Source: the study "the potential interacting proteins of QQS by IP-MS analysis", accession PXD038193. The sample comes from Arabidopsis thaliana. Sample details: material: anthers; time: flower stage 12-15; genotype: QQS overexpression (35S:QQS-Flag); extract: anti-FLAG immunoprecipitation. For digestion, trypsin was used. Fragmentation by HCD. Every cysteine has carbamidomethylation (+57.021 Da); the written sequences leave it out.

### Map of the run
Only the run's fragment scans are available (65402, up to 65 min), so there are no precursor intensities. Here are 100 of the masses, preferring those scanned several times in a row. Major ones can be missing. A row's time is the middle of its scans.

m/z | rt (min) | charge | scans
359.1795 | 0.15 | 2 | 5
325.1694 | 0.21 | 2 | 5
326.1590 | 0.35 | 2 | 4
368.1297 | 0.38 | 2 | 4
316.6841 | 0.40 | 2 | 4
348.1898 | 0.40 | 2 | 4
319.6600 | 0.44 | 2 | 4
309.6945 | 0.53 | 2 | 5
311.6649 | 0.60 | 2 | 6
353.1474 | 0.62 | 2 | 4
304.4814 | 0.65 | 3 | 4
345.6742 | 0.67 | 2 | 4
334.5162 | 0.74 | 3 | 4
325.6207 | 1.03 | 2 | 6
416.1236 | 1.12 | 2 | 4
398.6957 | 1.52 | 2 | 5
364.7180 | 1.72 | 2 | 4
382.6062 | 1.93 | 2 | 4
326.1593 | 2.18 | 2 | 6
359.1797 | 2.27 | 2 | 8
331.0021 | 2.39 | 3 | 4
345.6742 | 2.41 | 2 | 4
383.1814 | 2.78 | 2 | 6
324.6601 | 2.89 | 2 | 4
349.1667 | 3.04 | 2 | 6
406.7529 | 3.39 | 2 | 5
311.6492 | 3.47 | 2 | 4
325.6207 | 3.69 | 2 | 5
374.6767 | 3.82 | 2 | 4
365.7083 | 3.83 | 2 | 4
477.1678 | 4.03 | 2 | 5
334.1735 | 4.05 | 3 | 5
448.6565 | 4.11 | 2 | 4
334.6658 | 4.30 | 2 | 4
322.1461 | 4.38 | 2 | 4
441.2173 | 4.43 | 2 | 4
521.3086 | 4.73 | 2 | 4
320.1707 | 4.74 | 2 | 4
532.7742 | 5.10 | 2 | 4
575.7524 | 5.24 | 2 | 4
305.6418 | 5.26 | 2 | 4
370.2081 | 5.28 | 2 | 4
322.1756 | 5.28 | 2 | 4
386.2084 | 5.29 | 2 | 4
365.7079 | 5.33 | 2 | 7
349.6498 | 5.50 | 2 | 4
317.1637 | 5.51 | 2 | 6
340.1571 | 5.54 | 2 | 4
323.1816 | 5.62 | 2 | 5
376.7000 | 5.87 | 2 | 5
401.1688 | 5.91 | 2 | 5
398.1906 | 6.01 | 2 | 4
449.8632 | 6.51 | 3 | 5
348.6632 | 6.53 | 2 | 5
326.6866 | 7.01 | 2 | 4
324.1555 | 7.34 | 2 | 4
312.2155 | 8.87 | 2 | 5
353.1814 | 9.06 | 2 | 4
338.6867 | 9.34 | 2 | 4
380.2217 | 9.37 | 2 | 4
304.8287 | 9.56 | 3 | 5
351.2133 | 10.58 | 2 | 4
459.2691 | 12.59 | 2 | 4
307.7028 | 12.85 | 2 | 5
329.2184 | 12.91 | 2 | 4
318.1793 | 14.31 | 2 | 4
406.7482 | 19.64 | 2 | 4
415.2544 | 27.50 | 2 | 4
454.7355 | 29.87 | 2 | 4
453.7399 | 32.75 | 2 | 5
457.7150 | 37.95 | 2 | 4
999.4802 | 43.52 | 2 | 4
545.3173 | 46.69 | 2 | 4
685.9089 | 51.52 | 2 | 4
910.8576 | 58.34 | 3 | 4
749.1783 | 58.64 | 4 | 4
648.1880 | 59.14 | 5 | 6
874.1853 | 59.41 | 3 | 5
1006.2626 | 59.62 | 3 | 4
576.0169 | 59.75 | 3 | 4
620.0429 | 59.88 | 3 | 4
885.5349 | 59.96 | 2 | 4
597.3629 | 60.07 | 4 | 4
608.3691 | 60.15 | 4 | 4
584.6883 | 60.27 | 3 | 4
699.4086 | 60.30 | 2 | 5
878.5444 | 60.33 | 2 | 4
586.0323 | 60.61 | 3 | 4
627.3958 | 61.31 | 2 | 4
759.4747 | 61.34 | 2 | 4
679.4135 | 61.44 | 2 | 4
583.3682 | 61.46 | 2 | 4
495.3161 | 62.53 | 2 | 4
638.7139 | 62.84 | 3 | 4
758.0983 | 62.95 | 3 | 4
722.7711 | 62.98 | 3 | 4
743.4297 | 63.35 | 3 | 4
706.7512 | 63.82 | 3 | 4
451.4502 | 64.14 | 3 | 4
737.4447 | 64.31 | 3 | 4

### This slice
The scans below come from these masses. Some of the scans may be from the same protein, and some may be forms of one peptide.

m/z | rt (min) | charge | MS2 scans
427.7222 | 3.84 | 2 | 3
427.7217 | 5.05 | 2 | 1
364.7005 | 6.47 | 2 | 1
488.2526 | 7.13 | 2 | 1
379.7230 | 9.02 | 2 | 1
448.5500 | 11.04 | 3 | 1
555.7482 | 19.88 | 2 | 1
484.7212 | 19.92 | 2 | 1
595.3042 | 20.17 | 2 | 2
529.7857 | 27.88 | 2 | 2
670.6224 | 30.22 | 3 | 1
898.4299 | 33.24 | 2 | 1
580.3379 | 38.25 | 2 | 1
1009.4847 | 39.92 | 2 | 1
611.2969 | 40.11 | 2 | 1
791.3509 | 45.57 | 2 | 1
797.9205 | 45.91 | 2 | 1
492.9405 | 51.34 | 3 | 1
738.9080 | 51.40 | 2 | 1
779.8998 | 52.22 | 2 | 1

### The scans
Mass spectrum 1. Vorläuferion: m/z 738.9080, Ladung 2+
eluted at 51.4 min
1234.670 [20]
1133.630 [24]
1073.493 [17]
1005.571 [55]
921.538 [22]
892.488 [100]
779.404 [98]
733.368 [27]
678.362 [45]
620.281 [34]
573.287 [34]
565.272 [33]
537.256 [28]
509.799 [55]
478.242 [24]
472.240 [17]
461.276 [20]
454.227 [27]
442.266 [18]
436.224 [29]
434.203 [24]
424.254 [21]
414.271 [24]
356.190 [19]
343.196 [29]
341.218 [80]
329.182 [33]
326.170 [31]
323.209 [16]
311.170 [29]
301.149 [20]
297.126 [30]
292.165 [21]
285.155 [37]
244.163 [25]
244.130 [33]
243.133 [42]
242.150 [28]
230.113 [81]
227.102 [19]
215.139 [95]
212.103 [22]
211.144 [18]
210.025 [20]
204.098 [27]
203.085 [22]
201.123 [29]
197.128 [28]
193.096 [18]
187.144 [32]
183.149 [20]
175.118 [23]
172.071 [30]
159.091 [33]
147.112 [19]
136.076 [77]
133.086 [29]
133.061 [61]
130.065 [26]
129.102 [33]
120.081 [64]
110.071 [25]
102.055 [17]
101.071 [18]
Call: EITQLLTLENFR (99%)
Protein: Protein TOPLESS (TPL, Q94AI7) (or a close relative)
Labelled peaks: Imm-Q = 101.071 | a1 = 102.055 | Imm-F = 120.081 | y1 = 175.118 | a2 = 215.139 | b2 = 243.133 | b3-H2O = 326.170 | int. ITQ = 343.196 | b4-H2O = 454.227 | b4 = 472.240 | y4 = 565.272 | y5 = 678.362 | y6 = 779.404 | y7 = 892.488 | y8 = 1005.571 | y9 = 1133.630 | y10 = 1234.670
Likely also present: NGIAVEKPIYNHVTGLLDPPELIQPPK (4+, m/z 738.91): y1 = 147.112 | b2 = 172.071 | b3 = 285.155 | y3 = 341.218 | b4 = 356.190 | y8 = 921.538

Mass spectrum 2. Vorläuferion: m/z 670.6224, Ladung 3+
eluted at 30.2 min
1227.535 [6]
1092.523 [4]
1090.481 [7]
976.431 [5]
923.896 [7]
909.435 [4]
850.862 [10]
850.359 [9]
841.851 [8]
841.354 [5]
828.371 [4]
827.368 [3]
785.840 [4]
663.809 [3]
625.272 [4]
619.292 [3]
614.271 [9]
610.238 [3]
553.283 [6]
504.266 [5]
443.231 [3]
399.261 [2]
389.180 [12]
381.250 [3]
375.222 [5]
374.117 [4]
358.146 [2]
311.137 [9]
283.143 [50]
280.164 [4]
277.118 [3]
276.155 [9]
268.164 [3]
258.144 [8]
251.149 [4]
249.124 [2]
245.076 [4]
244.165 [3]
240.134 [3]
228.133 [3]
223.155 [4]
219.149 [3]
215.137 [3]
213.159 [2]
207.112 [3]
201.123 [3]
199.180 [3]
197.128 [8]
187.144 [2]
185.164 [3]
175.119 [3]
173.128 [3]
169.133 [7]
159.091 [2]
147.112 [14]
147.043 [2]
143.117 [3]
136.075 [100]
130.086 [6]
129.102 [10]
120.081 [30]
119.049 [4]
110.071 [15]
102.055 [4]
Call: YFEDEVHNGNWDEVEK (99%)
Protein: Protein TOPLESS (TPL, Q94AI7) (or a close relative)
Labelled peaks: Imm-E = 102.055 | Imm-H = 110.071 | Imm-F = 120.081 | y1-H2O = 129.102 | y1-NH3 = 130.086 | Imm-Y = 136.075 | y1 = 147.112 | Imm-W = 159.091 | int. ED = 245.076 | int. FE-CO = 249.124 | y2-H2O = 258.144 | y2 = 276.155 | int. FE = 277.118 | a2 = 283.143 | b2 = 311.137 | int. EDE = 374.117 | y3 = 375.222 | y4 = 504.266 | y10++ = 614.271 | y5 = 619.292 | y11++ = 663.809 | y13++ = 785.840 | y14-H2O++ = 841.354 | y14-NH3++ = 841.851 | y14++ = 850.359 | y14++ 13C = 850.862 | y15++ = 923.896 | y8 = 976.431 | y9 = 1090.481 | y10 = 1227.535

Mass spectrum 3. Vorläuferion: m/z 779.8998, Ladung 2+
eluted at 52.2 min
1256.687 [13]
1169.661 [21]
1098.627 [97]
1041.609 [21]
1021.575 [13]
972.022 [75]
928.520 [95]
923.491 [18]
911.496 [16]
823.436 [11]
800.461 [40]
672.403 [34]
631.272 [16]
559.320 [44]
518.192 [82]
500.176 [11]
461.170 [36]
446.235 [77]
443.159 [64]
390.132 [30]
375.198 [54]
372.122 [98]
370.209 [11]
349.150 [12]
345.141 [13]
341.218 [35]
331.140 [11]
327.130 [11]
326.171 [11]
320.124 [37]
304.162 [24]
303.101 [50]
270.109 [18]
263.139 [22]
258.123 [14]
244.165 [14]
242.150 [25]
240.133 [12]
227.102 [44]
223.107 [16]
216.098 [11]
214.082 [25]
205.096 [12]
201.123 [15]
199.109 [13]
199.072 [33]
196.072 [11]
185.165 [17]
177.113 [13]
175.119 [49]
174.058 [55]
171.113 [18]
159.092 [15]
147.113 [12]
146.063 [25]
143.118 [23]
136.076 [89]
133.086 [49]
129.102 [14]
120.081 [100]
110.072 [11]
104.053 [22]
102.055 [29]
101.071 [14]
Call: [Acetyl]-MESAGIQQLLAAER (99%)
Protein: V-type proton ATPase subunit G2 (VHA-G2, O82629)
Labelled peaks: Imm-Q = 101.071 | Imm-E = 102.055 | Imm-M = 104.053 | int. GI-CO = 143.118 | a1 = 146.063 | int. GI = 171.113 | b1 = 174.058 | y1 = 175.119 | int. SAG = 216.098 | int. IQ = 242.150 | b2 = 303.101 | y2 = 304.162 | int. ESAG = 345.141 | int. IQQ = 370.209 | b3-H2O = 372.122 | y3 = 375.198 | b3 = 390.132 | b4-H2O = 443.159 | y4 = 446.235 | b4 = 461.170 | b5-H2O = 500.176 | b5 = 518.192 | y5 = 559.320 | b6 = 631.272 | y6 = 672.403 | y7 = 800.461 | y8-NH3 = 911.496 | y8 = 928.520 | y9 = 1041.609 | y10 = 1098.627 | y11 = 1169.661 | y12 = 1256.687

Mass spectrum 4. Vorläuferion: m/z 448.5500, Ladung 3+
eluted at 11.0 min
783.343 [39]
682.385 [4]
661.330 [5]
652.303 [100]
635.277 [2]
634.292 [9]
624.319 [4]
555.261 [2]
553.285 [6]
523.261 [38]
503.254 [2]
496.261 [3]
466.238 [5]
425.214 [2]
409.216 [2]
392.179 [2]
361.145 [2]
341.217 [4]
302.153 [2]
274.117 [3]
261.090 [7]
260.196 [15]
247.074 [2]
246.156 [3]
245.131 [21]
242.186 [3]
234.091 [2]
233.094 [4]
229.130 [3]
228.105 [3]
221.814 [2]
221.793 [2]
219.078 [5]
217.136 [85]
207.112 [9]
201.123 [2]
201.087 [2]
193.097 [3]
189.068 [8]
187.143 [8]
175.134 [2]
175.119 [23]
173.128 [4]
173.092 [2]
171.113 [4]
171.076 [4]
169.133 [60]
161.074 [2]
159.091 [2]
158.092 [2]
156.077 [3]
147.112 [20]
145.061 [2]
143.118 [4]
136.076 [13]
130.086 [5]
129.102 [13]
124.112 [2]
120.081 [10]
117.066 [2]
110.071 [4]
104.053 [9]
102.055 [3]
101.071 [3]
Call: VAEESGFAGPSHR (90%)
Protein: Zinc finger CCCH domain-containing protein 63 (ZFWD2, Q9FNZ1)
Labelled peaks: Imm-E = 102.055 | Imm-H = 110.071 | Imm-F = 120.081 | a2 = 143.118 | y1-NH3 = 158.092 | b2 = 171.113 | y1 = 175.119 | y4 = 496.261 | y5 = 553.285 | y6 = 624.319

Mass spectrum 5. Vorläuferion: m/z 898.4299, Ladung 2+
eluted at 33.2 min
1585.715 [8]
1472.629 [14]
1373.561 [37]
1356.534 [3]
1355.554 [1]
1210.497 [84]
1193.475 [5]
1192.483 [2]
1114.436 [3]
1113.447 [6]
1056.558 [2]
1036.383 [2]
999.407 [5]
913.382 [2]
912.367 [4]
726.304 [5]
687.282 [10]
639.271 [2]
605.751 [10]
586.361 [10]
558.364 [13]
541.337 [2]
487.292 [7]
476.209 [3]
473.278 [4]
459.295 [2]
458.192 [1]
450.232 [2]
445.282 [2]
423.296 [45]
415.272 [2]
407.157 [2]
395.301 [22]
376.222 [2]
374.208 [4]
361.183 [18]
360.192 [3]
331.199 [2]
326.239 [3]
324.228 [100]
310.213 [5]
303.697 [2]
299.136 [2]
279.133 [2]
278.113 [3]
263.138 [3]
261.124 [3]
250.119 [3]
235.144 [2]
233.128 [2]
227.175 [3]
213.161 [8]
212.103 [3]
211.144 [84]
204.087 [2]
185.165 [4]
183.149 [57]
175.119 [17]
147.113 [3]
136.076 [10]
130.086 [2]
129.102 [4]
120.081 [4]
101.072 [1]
Call: PILVYPNSGESYDADR (99%)
Protein: Homocysteine S-methyltransferase 2 (HMT-2, Q9M1W4)
Labelled peaks: Imm-Y = 136.076 | y1 = 175.119 | a2 = 183.149 | int. LV-CO = 185.165 | b2 = 211.144 | int. PN = 212.103 | int. LV = 213.161 | int. IL = 227.175 | int. YP-CO = 233.128 | int. VY-CO = 235.144 | int. YP = 261.124 | int. VY = 263.138 | int. PNS = 299.136 | b3 = 324.228 | int. VYP = 360.192 | y3 = 361.183 | int. LVY = 376.222 | a4 = 395.301 | b4 = 423.296 | int. LVYP = 473.278 | y4 = 476.209 | a5 = 558.364 | b5 = 586.361 | y11++ = 605.751 | y5 = 639.271 | y12++ = 687.282 | y6 = 726.304 | y8 = 912.367 | y9 = 999.407 | y10 = 1113.447 | y11-H2O = 1192.483 | y11-NH3 = 1193.475 | y11 = 1210.497 | y12-H2O = 1355.554 | y12-NH3 = 1356.534 | y12 = 1373.561 | y13 = 1472.629 | y14 = 1585.715

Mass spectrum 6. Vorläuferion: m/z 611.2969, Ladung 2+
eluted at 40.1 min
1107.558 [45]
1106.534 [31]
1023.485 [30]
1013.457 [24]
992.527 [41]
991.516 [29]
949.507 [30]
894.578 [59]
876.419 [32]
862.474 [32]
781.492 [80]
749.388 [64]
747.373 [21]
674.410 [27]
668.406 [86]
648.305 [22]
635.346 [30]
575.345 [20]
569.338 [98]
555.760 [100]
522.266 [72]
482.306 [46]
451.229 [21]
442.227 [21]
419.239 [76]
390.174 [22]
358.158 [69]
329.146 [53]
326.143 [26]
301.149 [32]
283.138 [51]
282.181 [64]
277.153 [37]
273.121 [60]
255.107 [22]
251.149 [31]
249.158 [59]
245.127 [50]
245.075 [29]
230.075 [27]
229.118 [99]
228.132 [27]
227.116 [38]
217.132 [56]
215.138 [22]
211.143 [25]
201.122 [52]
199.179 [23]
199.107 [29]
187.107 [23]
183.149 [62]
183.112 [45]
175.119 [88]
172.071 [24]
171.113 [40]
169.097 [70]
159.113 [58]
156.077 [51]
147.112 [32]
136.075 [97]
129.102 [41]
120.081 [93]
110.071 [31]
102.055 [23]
Call: TPFEVNDPFR (90%)
Protein: Bifunctional fucokinase/GDP-fucose pyrophosphorylase (FKGP, Q9LNJ9)
Labelled peaks: Imm-E = 102.055 | Imm-F = 120.081 | a2 = 171.113 | y1 = 175.119 | b2 = 199.107 | y3 = 419.239 | y5 = 648.305 | y6 = 747.373 | y7 = 876.419 | y8 = 1023.485
Likely also present: IDELNIAFER (2+, m/z 610.32): b2 = 229.118 | b3 = 358.158 | y3 = 451.229 | y4 = 522.266 | y5 = 635.346 | y6 = 749.388 | y7 = 862.474 | y8 = 991.516

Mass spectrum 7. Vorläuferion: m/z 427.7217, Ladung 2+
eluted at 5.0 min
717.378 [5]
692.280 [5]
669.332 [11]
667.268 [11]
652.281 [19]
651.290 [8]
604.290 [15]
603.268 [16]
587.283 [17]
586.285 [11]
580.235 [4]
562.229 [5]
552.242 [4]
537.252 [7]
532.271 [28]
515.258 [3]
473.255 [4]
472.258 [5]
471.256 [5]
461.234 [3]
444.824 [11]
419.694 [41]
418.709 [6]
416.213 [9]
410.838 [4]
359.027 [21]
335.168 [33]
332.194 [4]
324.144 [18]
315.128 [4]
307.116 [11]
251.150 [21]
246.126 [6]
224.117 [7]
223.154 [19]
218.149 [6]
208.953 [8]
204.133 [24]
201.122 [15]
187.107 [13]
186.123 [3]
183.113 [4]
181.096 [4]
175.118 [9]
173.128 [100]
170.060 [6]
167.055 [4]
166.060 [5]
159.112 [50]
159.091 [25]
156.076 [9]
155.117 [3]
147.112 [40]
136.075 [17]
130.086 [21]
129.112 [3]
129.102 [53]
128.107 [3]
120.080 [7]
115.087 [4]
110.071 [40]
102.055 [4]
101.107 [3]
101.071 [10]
Call: HLTSPDGK (99%)
Protein: NADPH--cytochrome P450 reductase 1 (ATR1, Q9SB48)
Labelled peaks: Imm-K = 101.107 | Imm-H = 110.071 | y1-H2O = 129.102 | y1-NH3 = 130.086 | y1 = 147.112 | y2-H2O = 186.123 | y2-NH3 = 187.107 | y2 = 204.133 | a2 = 223.154 | b2 = 251.150 | y4 = 416.213 | y6-H2O = 586.285 | y6 = 604.290 | y7 = 717.378
Likely also present: WHAENAK (2+, m/z 428.21): y2 = 218.149 | b2 = 324.144 | y3 = 332.194 | y4 = 461.234 | y5 = 532.271 | y6 = 669.332

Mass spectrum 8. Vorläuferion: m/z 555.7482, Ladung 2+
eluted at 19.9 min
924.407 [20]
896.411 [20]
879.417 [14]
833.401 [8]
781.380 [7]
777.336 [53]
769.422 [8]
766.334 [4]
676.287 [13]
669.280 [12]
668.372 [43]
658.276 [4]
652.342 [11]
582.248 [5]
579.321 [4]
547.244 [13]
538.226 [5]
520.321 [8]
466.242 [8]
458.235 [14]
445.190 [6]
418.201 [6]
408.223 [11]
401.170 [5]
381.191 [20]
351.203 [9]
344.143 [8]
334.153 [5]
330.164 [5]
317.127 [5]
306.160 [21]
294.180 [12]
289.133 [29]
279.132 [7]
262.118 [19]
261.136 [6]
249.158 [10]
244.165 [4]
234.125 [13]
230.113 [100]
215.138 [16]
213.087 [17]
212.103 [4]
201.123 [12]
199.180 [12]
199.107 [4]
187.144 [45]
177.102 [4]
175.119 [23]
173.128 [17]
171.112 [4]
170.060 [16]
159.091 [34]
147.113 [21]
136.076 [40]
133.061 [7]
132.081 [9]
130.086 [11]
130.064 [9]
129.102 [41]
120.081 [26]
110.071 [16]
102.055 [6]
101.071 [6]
Call: WFTEENER (99%)
Protein: NADPH--cytochrome P450 reductase 1 (ATR1, Q9SB48)
Labelled peaks: Imm-E = 102.055 | Imm-F = 120.081 | Imm-W = 159.091 | y1 = 175.119 | a2 = 306.160 | b2 = 334.153 | y3-NH3 = 401.170 | y3 = 418.201 | y4 = 547.244 | y5-H2O = 658.276 | y5 = 676.287 | y6 = 777.336 | y7 = 924.407

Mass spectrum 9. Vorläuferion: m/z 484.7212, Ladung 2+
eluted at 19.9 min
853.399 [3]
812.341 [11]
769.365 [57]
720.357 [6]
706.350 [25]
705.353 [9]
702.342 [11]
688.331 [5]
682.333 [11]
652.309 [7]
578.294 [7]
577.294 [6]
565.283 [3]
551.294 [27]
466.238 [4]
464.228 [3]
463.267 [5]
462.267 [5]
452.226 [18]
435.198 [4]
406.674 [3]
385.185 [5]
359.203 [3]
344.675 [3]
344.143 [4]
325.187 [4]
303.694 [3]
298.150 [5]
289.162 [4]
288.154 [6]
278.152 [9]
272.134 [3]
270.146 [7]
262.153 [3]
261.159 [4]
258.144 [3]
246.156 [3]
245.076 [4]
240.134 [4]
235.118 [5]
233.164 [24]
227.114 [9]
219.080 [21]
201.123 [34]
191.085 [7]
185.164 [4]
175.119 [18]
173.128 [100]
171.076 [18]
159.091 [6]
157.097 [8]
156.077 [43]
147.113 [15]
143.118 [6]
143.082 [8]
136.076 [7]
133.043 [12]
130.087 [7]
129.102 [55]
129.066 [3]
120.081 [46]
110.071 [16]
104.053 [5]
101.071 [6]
Call: GVCSTWMK (99%)
Protein: NADPH--cytochrome P450 reductase 1 (ATR1, Q9SB48) (or a close relative)
Labelled peaks: Imm-M = 104.053 | a2 = 129.102 | y1-NH3 = 130.087 | Imm-C(cam) = 133.043 | y1 = 147.113 | b2 = 157.097 | Imm-W = 159.091 | y2 = 278.152 | y6++ = 406.674 | y3 = 464.228 | y4 = 565.283 | y5 = 652.309 | y6 = 812.341

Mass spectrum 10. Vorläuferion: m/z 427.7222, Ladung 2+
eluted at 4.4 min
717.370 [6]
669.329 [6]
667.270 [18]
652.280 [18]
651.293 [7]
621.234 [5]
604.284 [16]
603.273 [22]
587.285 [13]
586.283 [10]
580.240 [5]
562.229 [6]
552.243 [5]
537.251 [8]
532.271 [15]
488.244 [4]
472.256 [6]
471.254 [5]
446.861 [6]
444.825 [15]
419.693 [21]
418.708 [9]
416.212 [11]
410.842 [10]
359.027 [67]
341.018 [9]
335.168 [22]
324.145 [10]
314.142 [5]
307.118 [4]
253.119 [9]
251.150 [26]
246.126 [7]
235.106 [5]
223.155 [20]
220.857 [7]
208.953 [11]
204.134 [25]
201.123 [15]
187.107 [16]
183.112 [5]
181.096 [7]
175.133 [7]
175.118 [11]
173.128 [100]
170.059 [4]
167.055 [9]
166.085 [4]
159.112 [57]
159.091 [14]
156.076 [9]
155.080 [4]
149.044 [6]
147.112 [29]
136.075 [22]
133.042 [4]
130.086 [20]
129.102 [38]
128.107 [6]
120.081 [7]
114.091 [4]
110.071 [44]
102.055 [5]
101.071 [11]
Same precursor as scan 7. Shared peaks include scan 7's b2, y1, y2, y4, y6 and y7.
Call: HLTSPDGK (98%)
Protein: NADPH--cytochrome P450 reductase 1 (ATR1, Q9SB48)
Labelled peaks: Imm-H = 110.071 | y1-H2O = 129.102 | y1-NH3 = 130.086 | y1 = 147.112 | y2-NH3 = 187.107 | y2 = 204.134 | a2 = 223.155 | b2 = 251.150 | y4 = 416.212 | y6-H2O = 586.283 | y6 = 604.284 | y7 = 717.370

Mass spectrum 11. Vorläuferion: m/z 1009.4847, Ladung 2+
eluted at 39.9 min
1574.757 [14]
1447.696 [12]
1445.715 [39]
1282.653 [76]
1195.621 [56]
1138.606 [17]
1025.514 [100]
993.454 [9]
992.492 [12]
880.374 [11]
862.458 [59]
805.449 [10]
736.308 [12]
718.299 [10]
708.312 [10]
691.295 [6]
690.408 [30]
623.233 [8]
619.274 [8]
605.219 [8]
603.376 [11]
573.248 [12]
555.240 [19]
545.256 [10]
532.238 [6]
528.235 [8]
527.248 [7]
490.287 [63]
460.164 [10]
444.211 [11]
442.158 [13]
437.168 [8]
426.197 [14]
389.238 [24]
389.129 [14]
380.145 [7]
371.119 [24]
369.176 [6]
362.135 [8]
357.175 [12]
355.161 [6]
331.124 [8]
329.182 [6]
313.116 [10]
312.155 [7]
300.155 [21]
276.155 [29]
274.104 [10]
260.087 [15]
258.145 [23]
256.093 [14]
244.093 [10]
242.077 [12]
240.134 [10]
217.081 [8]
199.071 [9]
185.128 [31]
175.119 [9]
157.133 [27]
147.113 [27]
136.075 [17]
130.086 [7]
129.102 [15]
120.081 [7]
Call: LADGSEYSGIYGDSITLEK (99%)
Protein: Homocysteine S-methyltransferase 2 (HMT-2, Q9M1W4)
Labelled peaks: y1-H2O = 129.102 | y1-NH3 = 130.086 | Imm-Y = 136.075 | y1 = 147.113 | a2 = 157.133 | b2 = 185.128 | int. SE-H2O = 199.071 | int. SE = 217.081 | int. DGS-H2O = 242.077 | int. ADG = 244.093 | int. GSE-H2O = 256.093 | y2-H2O = 258.145 | int. DGS = 260.087 | int. GSE = 274.104 | y2 = 276.155 | b3 = 300.155 | a4 = 329.182 | int. ADGS = 331.124 | b4 = 357.175 | int. SEY-H2O = 362.135 | int. SEY = 380.145 | int. DGSE = 389.129 | y3 = 389.238 | b5-H2O = 426.197 | int. GSEY = 437.168 | b5 = 444.211 | y4 = 490.287 | a6 = 545.256 | b6-H2O = 555.240 | b6 = 573.248 | y5 = 603.376 | y6 = 690.408 | b7-H2O = 718.299 | b7 = 736.308 | y8 = 862.458 | b9 = 880.374 | b10 = 993.454 | y9 = 1025.514 | y10 = 1138.606 | y11 = 1195.621 | y12 = 1282.653 | y13 = 1445.715 | y14 = 1574.757

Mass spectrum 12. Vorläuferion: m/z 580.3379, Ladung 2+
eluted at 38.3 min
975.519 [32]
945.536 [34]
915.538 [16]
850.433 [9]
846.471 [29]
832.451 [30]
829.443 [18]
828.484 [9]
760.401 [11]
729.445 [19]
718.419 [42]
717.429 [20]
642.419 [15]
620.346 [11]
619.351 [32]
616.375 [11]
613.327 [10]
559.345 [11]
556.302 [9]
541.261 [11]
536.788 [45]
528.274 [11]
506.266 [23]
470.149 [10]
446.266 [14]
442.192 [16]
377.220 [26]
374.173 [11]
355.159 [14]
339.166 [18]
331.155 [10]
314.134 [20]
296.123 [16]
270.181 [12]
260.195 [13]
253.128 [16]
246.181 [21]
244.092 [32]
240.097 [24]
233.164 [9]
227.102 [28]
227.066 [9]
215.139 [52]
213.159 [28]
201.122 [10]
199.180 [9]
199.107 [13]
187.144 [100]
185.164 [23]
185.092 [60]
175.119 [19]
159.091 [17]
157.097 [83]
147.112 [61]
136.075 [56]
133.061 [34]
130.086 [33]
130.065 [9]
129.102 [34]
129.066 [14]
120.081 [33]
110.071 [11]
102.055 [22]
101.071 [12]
Call: TLLDTGIISAR (95%)
Protein: Bifunctional fucokinase/GDP-fucose pyrophosphorylase (FKGP, Q9LNJ9)
Labelled peaks: y1 = 175.119 | a2 = 187.144 | b2 = 215.139 | y4 = 446.266 | y6 = 616.375 | y7 = 717.429 | y8 = 832.451 | y9 = 945.536

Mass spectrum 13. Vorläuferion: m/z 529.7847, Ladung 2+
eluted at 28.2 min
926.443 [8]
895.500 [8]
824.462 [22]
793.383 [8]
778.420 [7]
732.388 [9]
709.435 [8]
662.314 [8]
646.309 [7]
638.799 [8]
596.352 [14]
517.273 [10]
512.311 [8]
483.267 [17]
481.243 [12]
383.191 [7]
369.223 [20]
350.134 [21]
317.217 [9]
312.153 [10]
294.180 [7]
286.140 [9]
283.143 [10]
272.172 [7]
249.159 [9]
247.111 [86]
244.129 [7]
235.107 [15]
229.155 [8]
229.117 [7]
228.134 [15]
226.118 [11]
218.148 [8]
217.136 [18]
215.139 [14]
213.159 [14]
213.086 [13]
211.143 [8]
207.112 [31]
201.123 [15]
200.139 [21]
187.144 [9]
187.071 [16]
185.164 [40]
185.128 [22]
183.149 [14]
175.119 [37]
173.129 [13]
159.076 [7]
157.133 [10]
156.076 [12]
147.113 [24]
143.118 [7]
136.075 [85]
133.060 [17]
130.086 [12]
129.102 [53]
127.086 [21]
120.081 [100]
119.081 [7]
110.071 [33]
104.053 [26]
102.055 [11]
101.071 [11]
Call: YADLLNPPR (99%)
Protein: NADPH--cytochrome P450 reductase 1 (ATR1, Q9SB48)
Labelled peaks: Imm-Y = 136.075 | y1 = 175.119 | a2 = 207.112 | b2 = 235.107 | y2 = 272.172 | b3 = 350.134 | y3 = 369.223 | y4 = 483.267 | y5 = 596.352 | y6 = 709.435 | y7 = 824.462 | y8 = 895.500

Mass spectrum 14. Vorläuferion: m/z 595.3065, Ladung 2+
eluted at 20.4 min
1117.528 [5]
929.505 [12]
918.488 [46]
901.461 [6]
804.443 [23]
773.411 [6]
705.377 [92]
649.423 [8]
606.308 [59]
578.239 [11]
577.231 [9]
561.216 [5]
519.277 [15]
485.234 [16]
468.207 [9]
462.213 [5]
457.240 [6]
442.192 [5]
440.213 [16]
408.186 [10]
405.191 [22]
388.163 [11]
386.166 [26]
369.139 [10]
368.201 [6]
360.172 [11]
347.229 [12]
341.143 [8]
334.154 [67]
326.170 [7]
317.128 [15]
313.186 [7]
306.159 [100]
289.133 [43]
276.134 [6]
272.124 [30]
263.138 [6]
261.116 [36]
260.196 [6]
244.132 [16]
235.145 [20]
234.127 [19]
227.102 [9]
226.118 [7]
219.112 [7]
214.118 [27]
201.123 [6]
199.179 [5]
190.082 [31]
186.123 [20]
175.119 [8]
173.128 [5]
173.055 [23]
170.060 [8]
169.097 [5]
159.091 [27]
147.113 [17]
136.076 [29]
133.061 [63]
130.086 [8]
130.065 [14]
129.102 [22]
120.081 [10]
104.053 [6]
Call: DGVNVVSGDSIK (99%)
Protein: Homocysteine S-methyltransferase 2 (HMT-2, Q9M1W4)
Labelled peaks: y1-H2O = 129.102 | y1-NH3 = 130.086 | y1 = 147.113 | b2 = 173.055 | a3 = 244.132 | y2 = 260.196 | b3 = 272.124 | int. VNV = 313.186 | y3 = 347.229 | b4-NH3 = 369.139 | b4 = 386.166 | a5 = 457.240 | b5-NH3 = 468.207 | b5 = 485.234 | y5 = 519.277 | y6 = 606.308 | y7 = 705.377 | y8 = 804.443 | y9-NH3 = 901.461 | y9 = 918.488

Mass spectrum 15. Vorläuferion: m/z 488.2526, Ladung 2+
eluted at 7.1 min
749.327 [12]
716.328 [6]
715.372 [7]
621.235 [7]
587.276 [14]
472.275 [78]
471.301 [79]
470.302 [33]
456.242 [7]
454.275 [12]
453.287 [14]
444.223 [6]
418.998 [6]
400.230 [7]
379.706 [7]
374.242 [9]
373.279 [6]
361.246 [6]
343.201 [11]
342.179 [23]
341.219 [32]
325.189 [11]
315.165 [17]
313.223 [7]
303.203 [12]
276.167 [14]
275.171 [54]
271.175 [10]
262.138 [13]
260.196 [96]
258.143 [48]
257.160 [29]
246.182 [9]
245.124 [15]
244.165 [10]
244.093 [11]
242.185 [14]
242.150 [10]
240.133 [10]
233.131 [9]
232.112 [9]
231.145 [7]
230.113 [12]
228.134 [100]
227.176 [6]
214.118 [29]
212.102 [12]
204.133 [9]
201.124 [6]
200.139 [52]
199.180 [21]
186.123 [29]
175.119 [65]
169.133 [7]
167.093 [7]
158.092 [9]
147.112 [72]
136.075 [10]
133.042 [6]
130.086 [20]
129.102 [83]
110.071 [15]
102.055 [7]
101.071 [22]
Call: LLKDEDDK (80%)
Protein: NADPH--cytochrome P450 reductase 1 (ATR1, Q9SB48), if the peptide is right
Labelled peaks: Imm-E = 102.055 | y1-H2O = 129.102 | y1-NH3 = 130.086 | y1 = 147.112 | a2 = 199.180 | b2 = 227.176 | y2 = 262.138 | b4 = 470.302 | y5 = 621.235 | y6 = 749.327

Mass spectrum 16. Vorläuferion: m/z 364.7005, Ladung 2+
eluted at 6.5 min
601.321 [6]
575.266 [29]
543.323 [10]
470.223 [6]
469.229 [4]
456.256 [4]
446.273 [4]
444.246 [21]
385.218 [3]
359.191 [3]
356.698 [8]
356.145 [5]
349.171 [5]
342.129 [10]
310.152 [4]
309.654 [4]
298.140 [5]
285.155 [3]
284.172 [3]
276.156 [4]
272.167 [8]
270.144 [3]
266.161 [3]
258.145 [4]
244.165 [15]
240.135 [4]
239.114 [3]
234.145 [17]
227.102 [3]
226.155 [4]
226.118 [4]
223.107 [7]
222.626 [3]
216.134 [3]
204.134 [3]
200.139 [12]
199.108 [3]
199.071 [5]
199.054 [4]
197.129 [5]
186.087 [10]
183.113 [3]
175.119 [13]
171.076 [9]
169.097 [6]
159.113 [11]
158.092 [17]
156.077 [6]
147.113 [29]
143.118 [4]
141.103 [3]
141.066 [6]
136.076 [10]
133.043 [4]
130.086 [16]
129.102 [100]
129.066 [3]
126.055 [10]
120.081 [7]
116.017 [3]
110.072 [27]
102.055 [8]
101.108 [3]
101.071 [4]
Call: NAVPAEK (75%)
Protein: NADPH--cytochrome P450 reductase 1 (ATR1, Q9SB48), if the peptide is right
Labelled peaks: Imm-K = 101.108 | Imm-E = 102.055 | y1-H2O = 129.102 | y1-NH3 = 130.086 | y1 = 147.113 | a2 = 158.092 | b2 = 186.087 | y4++ = 222.626 | y2-H2O = 258.145 | y2 = 276.156 | b3 = 285.155 | int. PAE = 298.140 | y4 = 444.246

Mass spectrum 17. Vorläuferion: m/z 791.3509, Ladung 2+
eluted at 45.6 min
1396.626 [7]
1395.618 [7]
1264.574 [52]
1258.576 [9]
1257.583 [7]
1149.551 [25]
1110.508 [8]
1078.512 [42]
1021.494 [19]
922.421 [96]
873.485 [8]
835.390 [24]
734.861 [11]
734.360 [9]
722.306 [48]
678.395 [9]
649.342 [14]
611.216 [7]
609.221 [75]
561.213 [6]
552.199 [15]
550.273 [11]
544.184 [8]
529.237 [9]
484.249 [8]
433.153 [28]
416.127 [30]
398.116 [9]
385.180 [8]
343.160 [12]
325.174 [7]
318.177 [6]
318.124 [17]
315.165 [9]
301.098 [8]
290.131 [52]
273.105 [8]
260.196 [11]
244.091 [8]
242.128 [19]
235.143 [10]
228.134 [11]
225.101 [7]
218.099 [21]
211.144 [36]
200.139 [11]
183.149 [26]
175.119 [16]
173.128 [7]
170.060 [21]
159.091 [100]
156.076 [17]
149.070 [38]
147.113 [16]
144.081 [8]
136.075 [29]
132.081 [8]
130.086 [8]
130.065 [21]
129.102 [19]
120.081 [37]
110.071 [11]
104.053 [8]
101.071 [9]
Call: WMDAGVSLLGGCCR (99%)
Protein: Homocysteine S-methyltransferase 2 (HMT-2, Q9M1W4)
Labelled peaks: Imm-M = 104.053 | Imm-W = 159.091 | y1 = 175.119 | int. AGV = 228.134 | int. DAG = 244.091 | a2 = 290.131 | int. AGVS = 315.165 | b2 = 318.124 | int. DAGV = 343.160 | b3 = 433.153 | y4 = 552.199 | b5 = 561.213 | y5 = 609.221 | y6 = 722.306 | y7 = 835.390 | y8 = 922.421 | y9 = 1021.494 | y10 = 1078.512 | y11 = 1149.551 | y12 = 1264.574 | y13 = 1395.618 | y13 13C = 1396.626

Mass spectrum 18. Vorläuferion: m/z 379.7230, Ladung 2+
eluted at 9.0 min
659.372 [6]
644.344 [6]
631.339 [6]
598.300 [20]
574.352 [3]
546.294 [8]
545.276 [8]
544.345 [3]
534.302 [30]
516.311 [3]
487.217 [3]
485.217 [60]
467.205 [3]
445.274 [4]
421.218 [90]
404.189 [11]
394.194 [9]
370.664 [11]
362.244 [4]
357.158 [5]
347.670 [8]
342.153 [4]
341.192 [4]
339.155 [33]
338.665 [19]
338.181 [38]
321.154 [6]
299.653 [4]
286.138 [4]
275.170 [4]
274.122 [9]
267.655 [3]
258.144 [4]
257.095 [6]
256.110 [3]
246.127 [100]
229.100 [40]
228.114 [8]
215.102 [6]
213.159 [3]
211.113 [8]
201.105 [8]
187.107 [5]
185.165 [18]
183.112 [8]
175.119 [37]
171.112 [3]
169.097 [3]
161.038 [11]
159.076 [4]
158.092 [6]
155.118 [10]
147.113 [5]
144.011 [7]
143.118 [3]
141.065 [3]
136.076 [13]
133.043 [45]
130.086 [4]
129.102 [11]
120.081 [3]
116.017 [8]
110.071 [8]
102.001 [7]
Call: VDVAVQK (90%)
Protein: NADPH--cytochrome P450 reductase 1 (ATR1, Q9SB48)
Labelled peaks: y1-H2O = 129.102 | y1-NH3 = 130.086 | y1 = 147.113 | a2 = 187.107 | b2 = 215.102 | y2-NH3 = 258.144 | y2 = 275.170 | y4 = 445.274 | y5 = 544.345 | y6 = 659.372

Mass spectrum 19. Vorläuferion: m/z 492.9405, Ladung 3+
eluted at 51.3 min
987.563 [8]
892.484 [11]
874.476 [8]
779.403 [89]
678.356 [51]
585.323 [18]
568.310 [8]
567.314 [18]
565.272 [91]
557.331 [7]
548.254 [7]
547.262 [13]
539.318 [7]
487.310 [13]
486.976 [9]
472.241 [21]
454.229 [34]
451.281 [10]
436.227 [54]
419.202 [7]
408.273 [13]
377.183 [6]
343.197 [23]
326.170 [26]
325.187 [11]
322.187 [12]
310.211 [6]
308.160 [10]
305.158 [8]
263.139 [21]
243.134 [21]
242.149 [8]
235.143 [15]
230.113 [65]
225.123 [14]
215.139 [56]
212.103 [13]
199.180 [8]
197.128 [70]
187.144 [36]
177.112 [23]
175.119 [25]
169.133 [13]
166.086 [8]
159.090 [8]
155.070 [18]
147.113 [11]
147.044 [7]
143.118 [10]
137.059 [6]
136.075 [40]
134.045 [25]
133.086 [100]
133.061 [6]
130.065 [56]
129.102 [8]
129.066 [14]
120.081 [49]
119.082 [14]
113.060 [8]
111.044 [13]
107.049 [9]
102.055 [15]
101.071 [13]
Same neutral mass as scan 1, at another charge and at about the same time. The peaks in common include scan 1's b2, b4, y1, y4, y5, y6 and y7.
Call: EITQLLTLENFR (99%)
Protein: Protein TOPLESS (TPL, Q94AI7) (or a close relative)
Labelled peaks: Imm-Q = 101.071 | a1 = 102.055 | Imm-F = 120.081 | y1 = 175.119 | int. TQ-H2O = 212.103 | a2 = 215.139 | b2-H2O = 225.123 | int. TQ = 230.113 | int. QL = 242.149 | b2 = 243.134 | y2-NH3 = 305.158 | y2 = 322.187 | int. ITQ-H2O = 325.187 | b3-H2O = 326.170 | int. ITQ = 343.197 | y3-NH3 = 419.202 | y3 = 436.227 | b4-H2O = 454.229 | b4 = 472.241 | y4-H2O = 547.262 | a5 = 557.331 | y4 = 565.272 | y9++ = 567.314 | b5 = 585.323 | y5 = 678.356 | y6 = 779.403 | y7-H2O = 874.476 | y7 = 892.484 | y8-H2O = 987.563

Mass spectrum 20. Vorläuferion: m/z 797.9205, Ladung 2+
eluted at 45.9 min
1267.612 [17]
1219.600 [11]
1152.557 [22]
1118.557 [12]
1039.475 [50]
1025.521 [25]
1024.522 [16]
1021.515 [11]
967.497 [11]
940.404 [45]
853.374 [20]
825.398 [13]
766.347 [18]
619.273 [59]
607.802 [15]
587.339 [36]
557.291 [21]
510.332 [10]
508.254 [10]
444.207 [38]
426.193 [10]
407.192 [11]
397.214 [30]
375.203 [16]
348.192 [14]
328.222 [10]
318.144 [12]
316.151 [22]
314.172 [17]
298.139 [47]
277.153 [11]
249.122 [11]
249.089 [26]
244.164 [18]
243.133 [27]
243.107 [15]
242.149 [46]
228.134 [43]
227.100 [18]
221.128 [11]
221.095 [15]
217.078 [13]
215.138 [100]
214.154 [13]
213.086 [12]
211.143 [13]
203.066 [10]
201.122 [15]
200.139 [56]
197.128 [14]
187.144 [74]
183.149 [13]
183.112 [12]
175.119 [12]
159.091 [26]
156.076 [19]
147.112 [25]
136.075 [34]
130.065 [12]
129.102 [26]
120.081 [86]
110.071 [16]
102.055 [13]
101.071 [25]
Call: TLINQSLNWQHQL (80%)
Protein: Protein TOPLESS (TPL, Q94AI7) (or a close relative), if the peptide is right
Labelled peaks: Imm-Q = 101.071 | Imm-H = 110.071 | Imm-W = 159.091 | a2 = 187.144 | b2-H2O = 197.128 | b2 = 215.138 | y2-H2O = 242.149 | y2-NH3 = 243.133 | b3 = 328.222 | y3 = 397.214 | y4-NH3 = 508.254 | y6 = 825.398 | y8 = 1025.521 | y10 = 1267.612

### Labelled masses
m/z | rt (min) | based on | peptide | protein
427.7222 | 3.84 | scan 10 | HLTSPDGK | ATR1
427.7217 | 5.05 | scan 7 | HLTSPDGK | ATR1
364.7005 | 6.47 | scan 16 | NAVPAEK (uncertain) | ATR1, if the peptide is right
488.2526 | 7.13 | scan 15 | LLKDEDDK (uncertain) | ATR1, if the peptide is right
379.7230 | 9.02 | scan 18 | VDVAVQK | ATR1
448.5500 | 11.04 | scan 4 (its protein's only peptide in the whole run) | VAEESGFAGPSHR | ZFWD2 (rests on one peptide)
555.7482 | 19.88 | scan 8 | WFTEENER | ATR1
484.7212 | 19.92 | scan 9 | GVCSTWMK | ATR1 (or a close relative)
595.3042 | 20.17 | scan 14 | DGVNVVSGDSIK | HMT-2
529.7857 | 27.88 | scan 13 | YADLLNPPR | ATR1
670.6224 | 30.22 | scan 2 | YFEDEVHNGNWDEVEK | TPL (or a close relative)
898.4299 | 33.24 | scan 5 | PILVYPNSGESYDADR | HMT-2
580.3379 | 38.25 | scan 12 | TLLDTGIISAR | FKGP
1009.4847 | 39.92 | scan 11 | LADGSEYSGIYGDSITLEK | HMT-2
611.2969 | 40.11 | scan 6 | TPFEVNDPFR | FKGP
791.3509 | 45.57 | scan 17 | WMDAGVSLLGGCCR | HMT-2
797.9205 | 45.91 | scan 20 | TLINQSLNWQHQL (uncertain) | TPL (or a close relative), if the peptide is right
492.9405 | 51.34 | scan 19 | EITQLLTLENFR | TPL (or a close relative)
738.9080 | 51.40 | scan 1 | EITQLLTLENFR | TPL (or a close relative)
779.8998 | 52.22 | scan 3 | [Acetyl]-MESAGIQQLLAAER | VHA-G2

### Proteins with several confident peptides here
- Scans 1, 2 and 19: 2 peptides of Protein TOPLESS (TPL, Q94AI7). These scans cover residues 40-55 and 114-125 of its 1131 residues. Each could also come from a close relative. Scan 20 may belong here too.
- Scans 5, 11, 14 and 17: 4 peptides of Homocysteine S-methyltransferase 2 (HMT-2, Q9M1W4). These scans cover residues 142-160, 215-226, 265-280 and 301-314 of its 333 residues.
- Scans 6 and 12: 2 peptides of Bifunctional fucokinase/GDP-fucose pyrophosphorylase (FKGP, Q9LNJ9). These scans cover residues 269-279 and 786-795 of its 1055 residues.
- Scans 7, 8, 9, 10, 13 and 18: 5 peptides of NADPH--cytochrome P450 reductase 1 (ATR1, Q9SB48). These scans cover residues 163-170, 295-301, 391-399, 421-428 and 504-511 of its 692 residues. 1 of the peptides could also come from a close relative. Scans 15 and 16 may belong here too.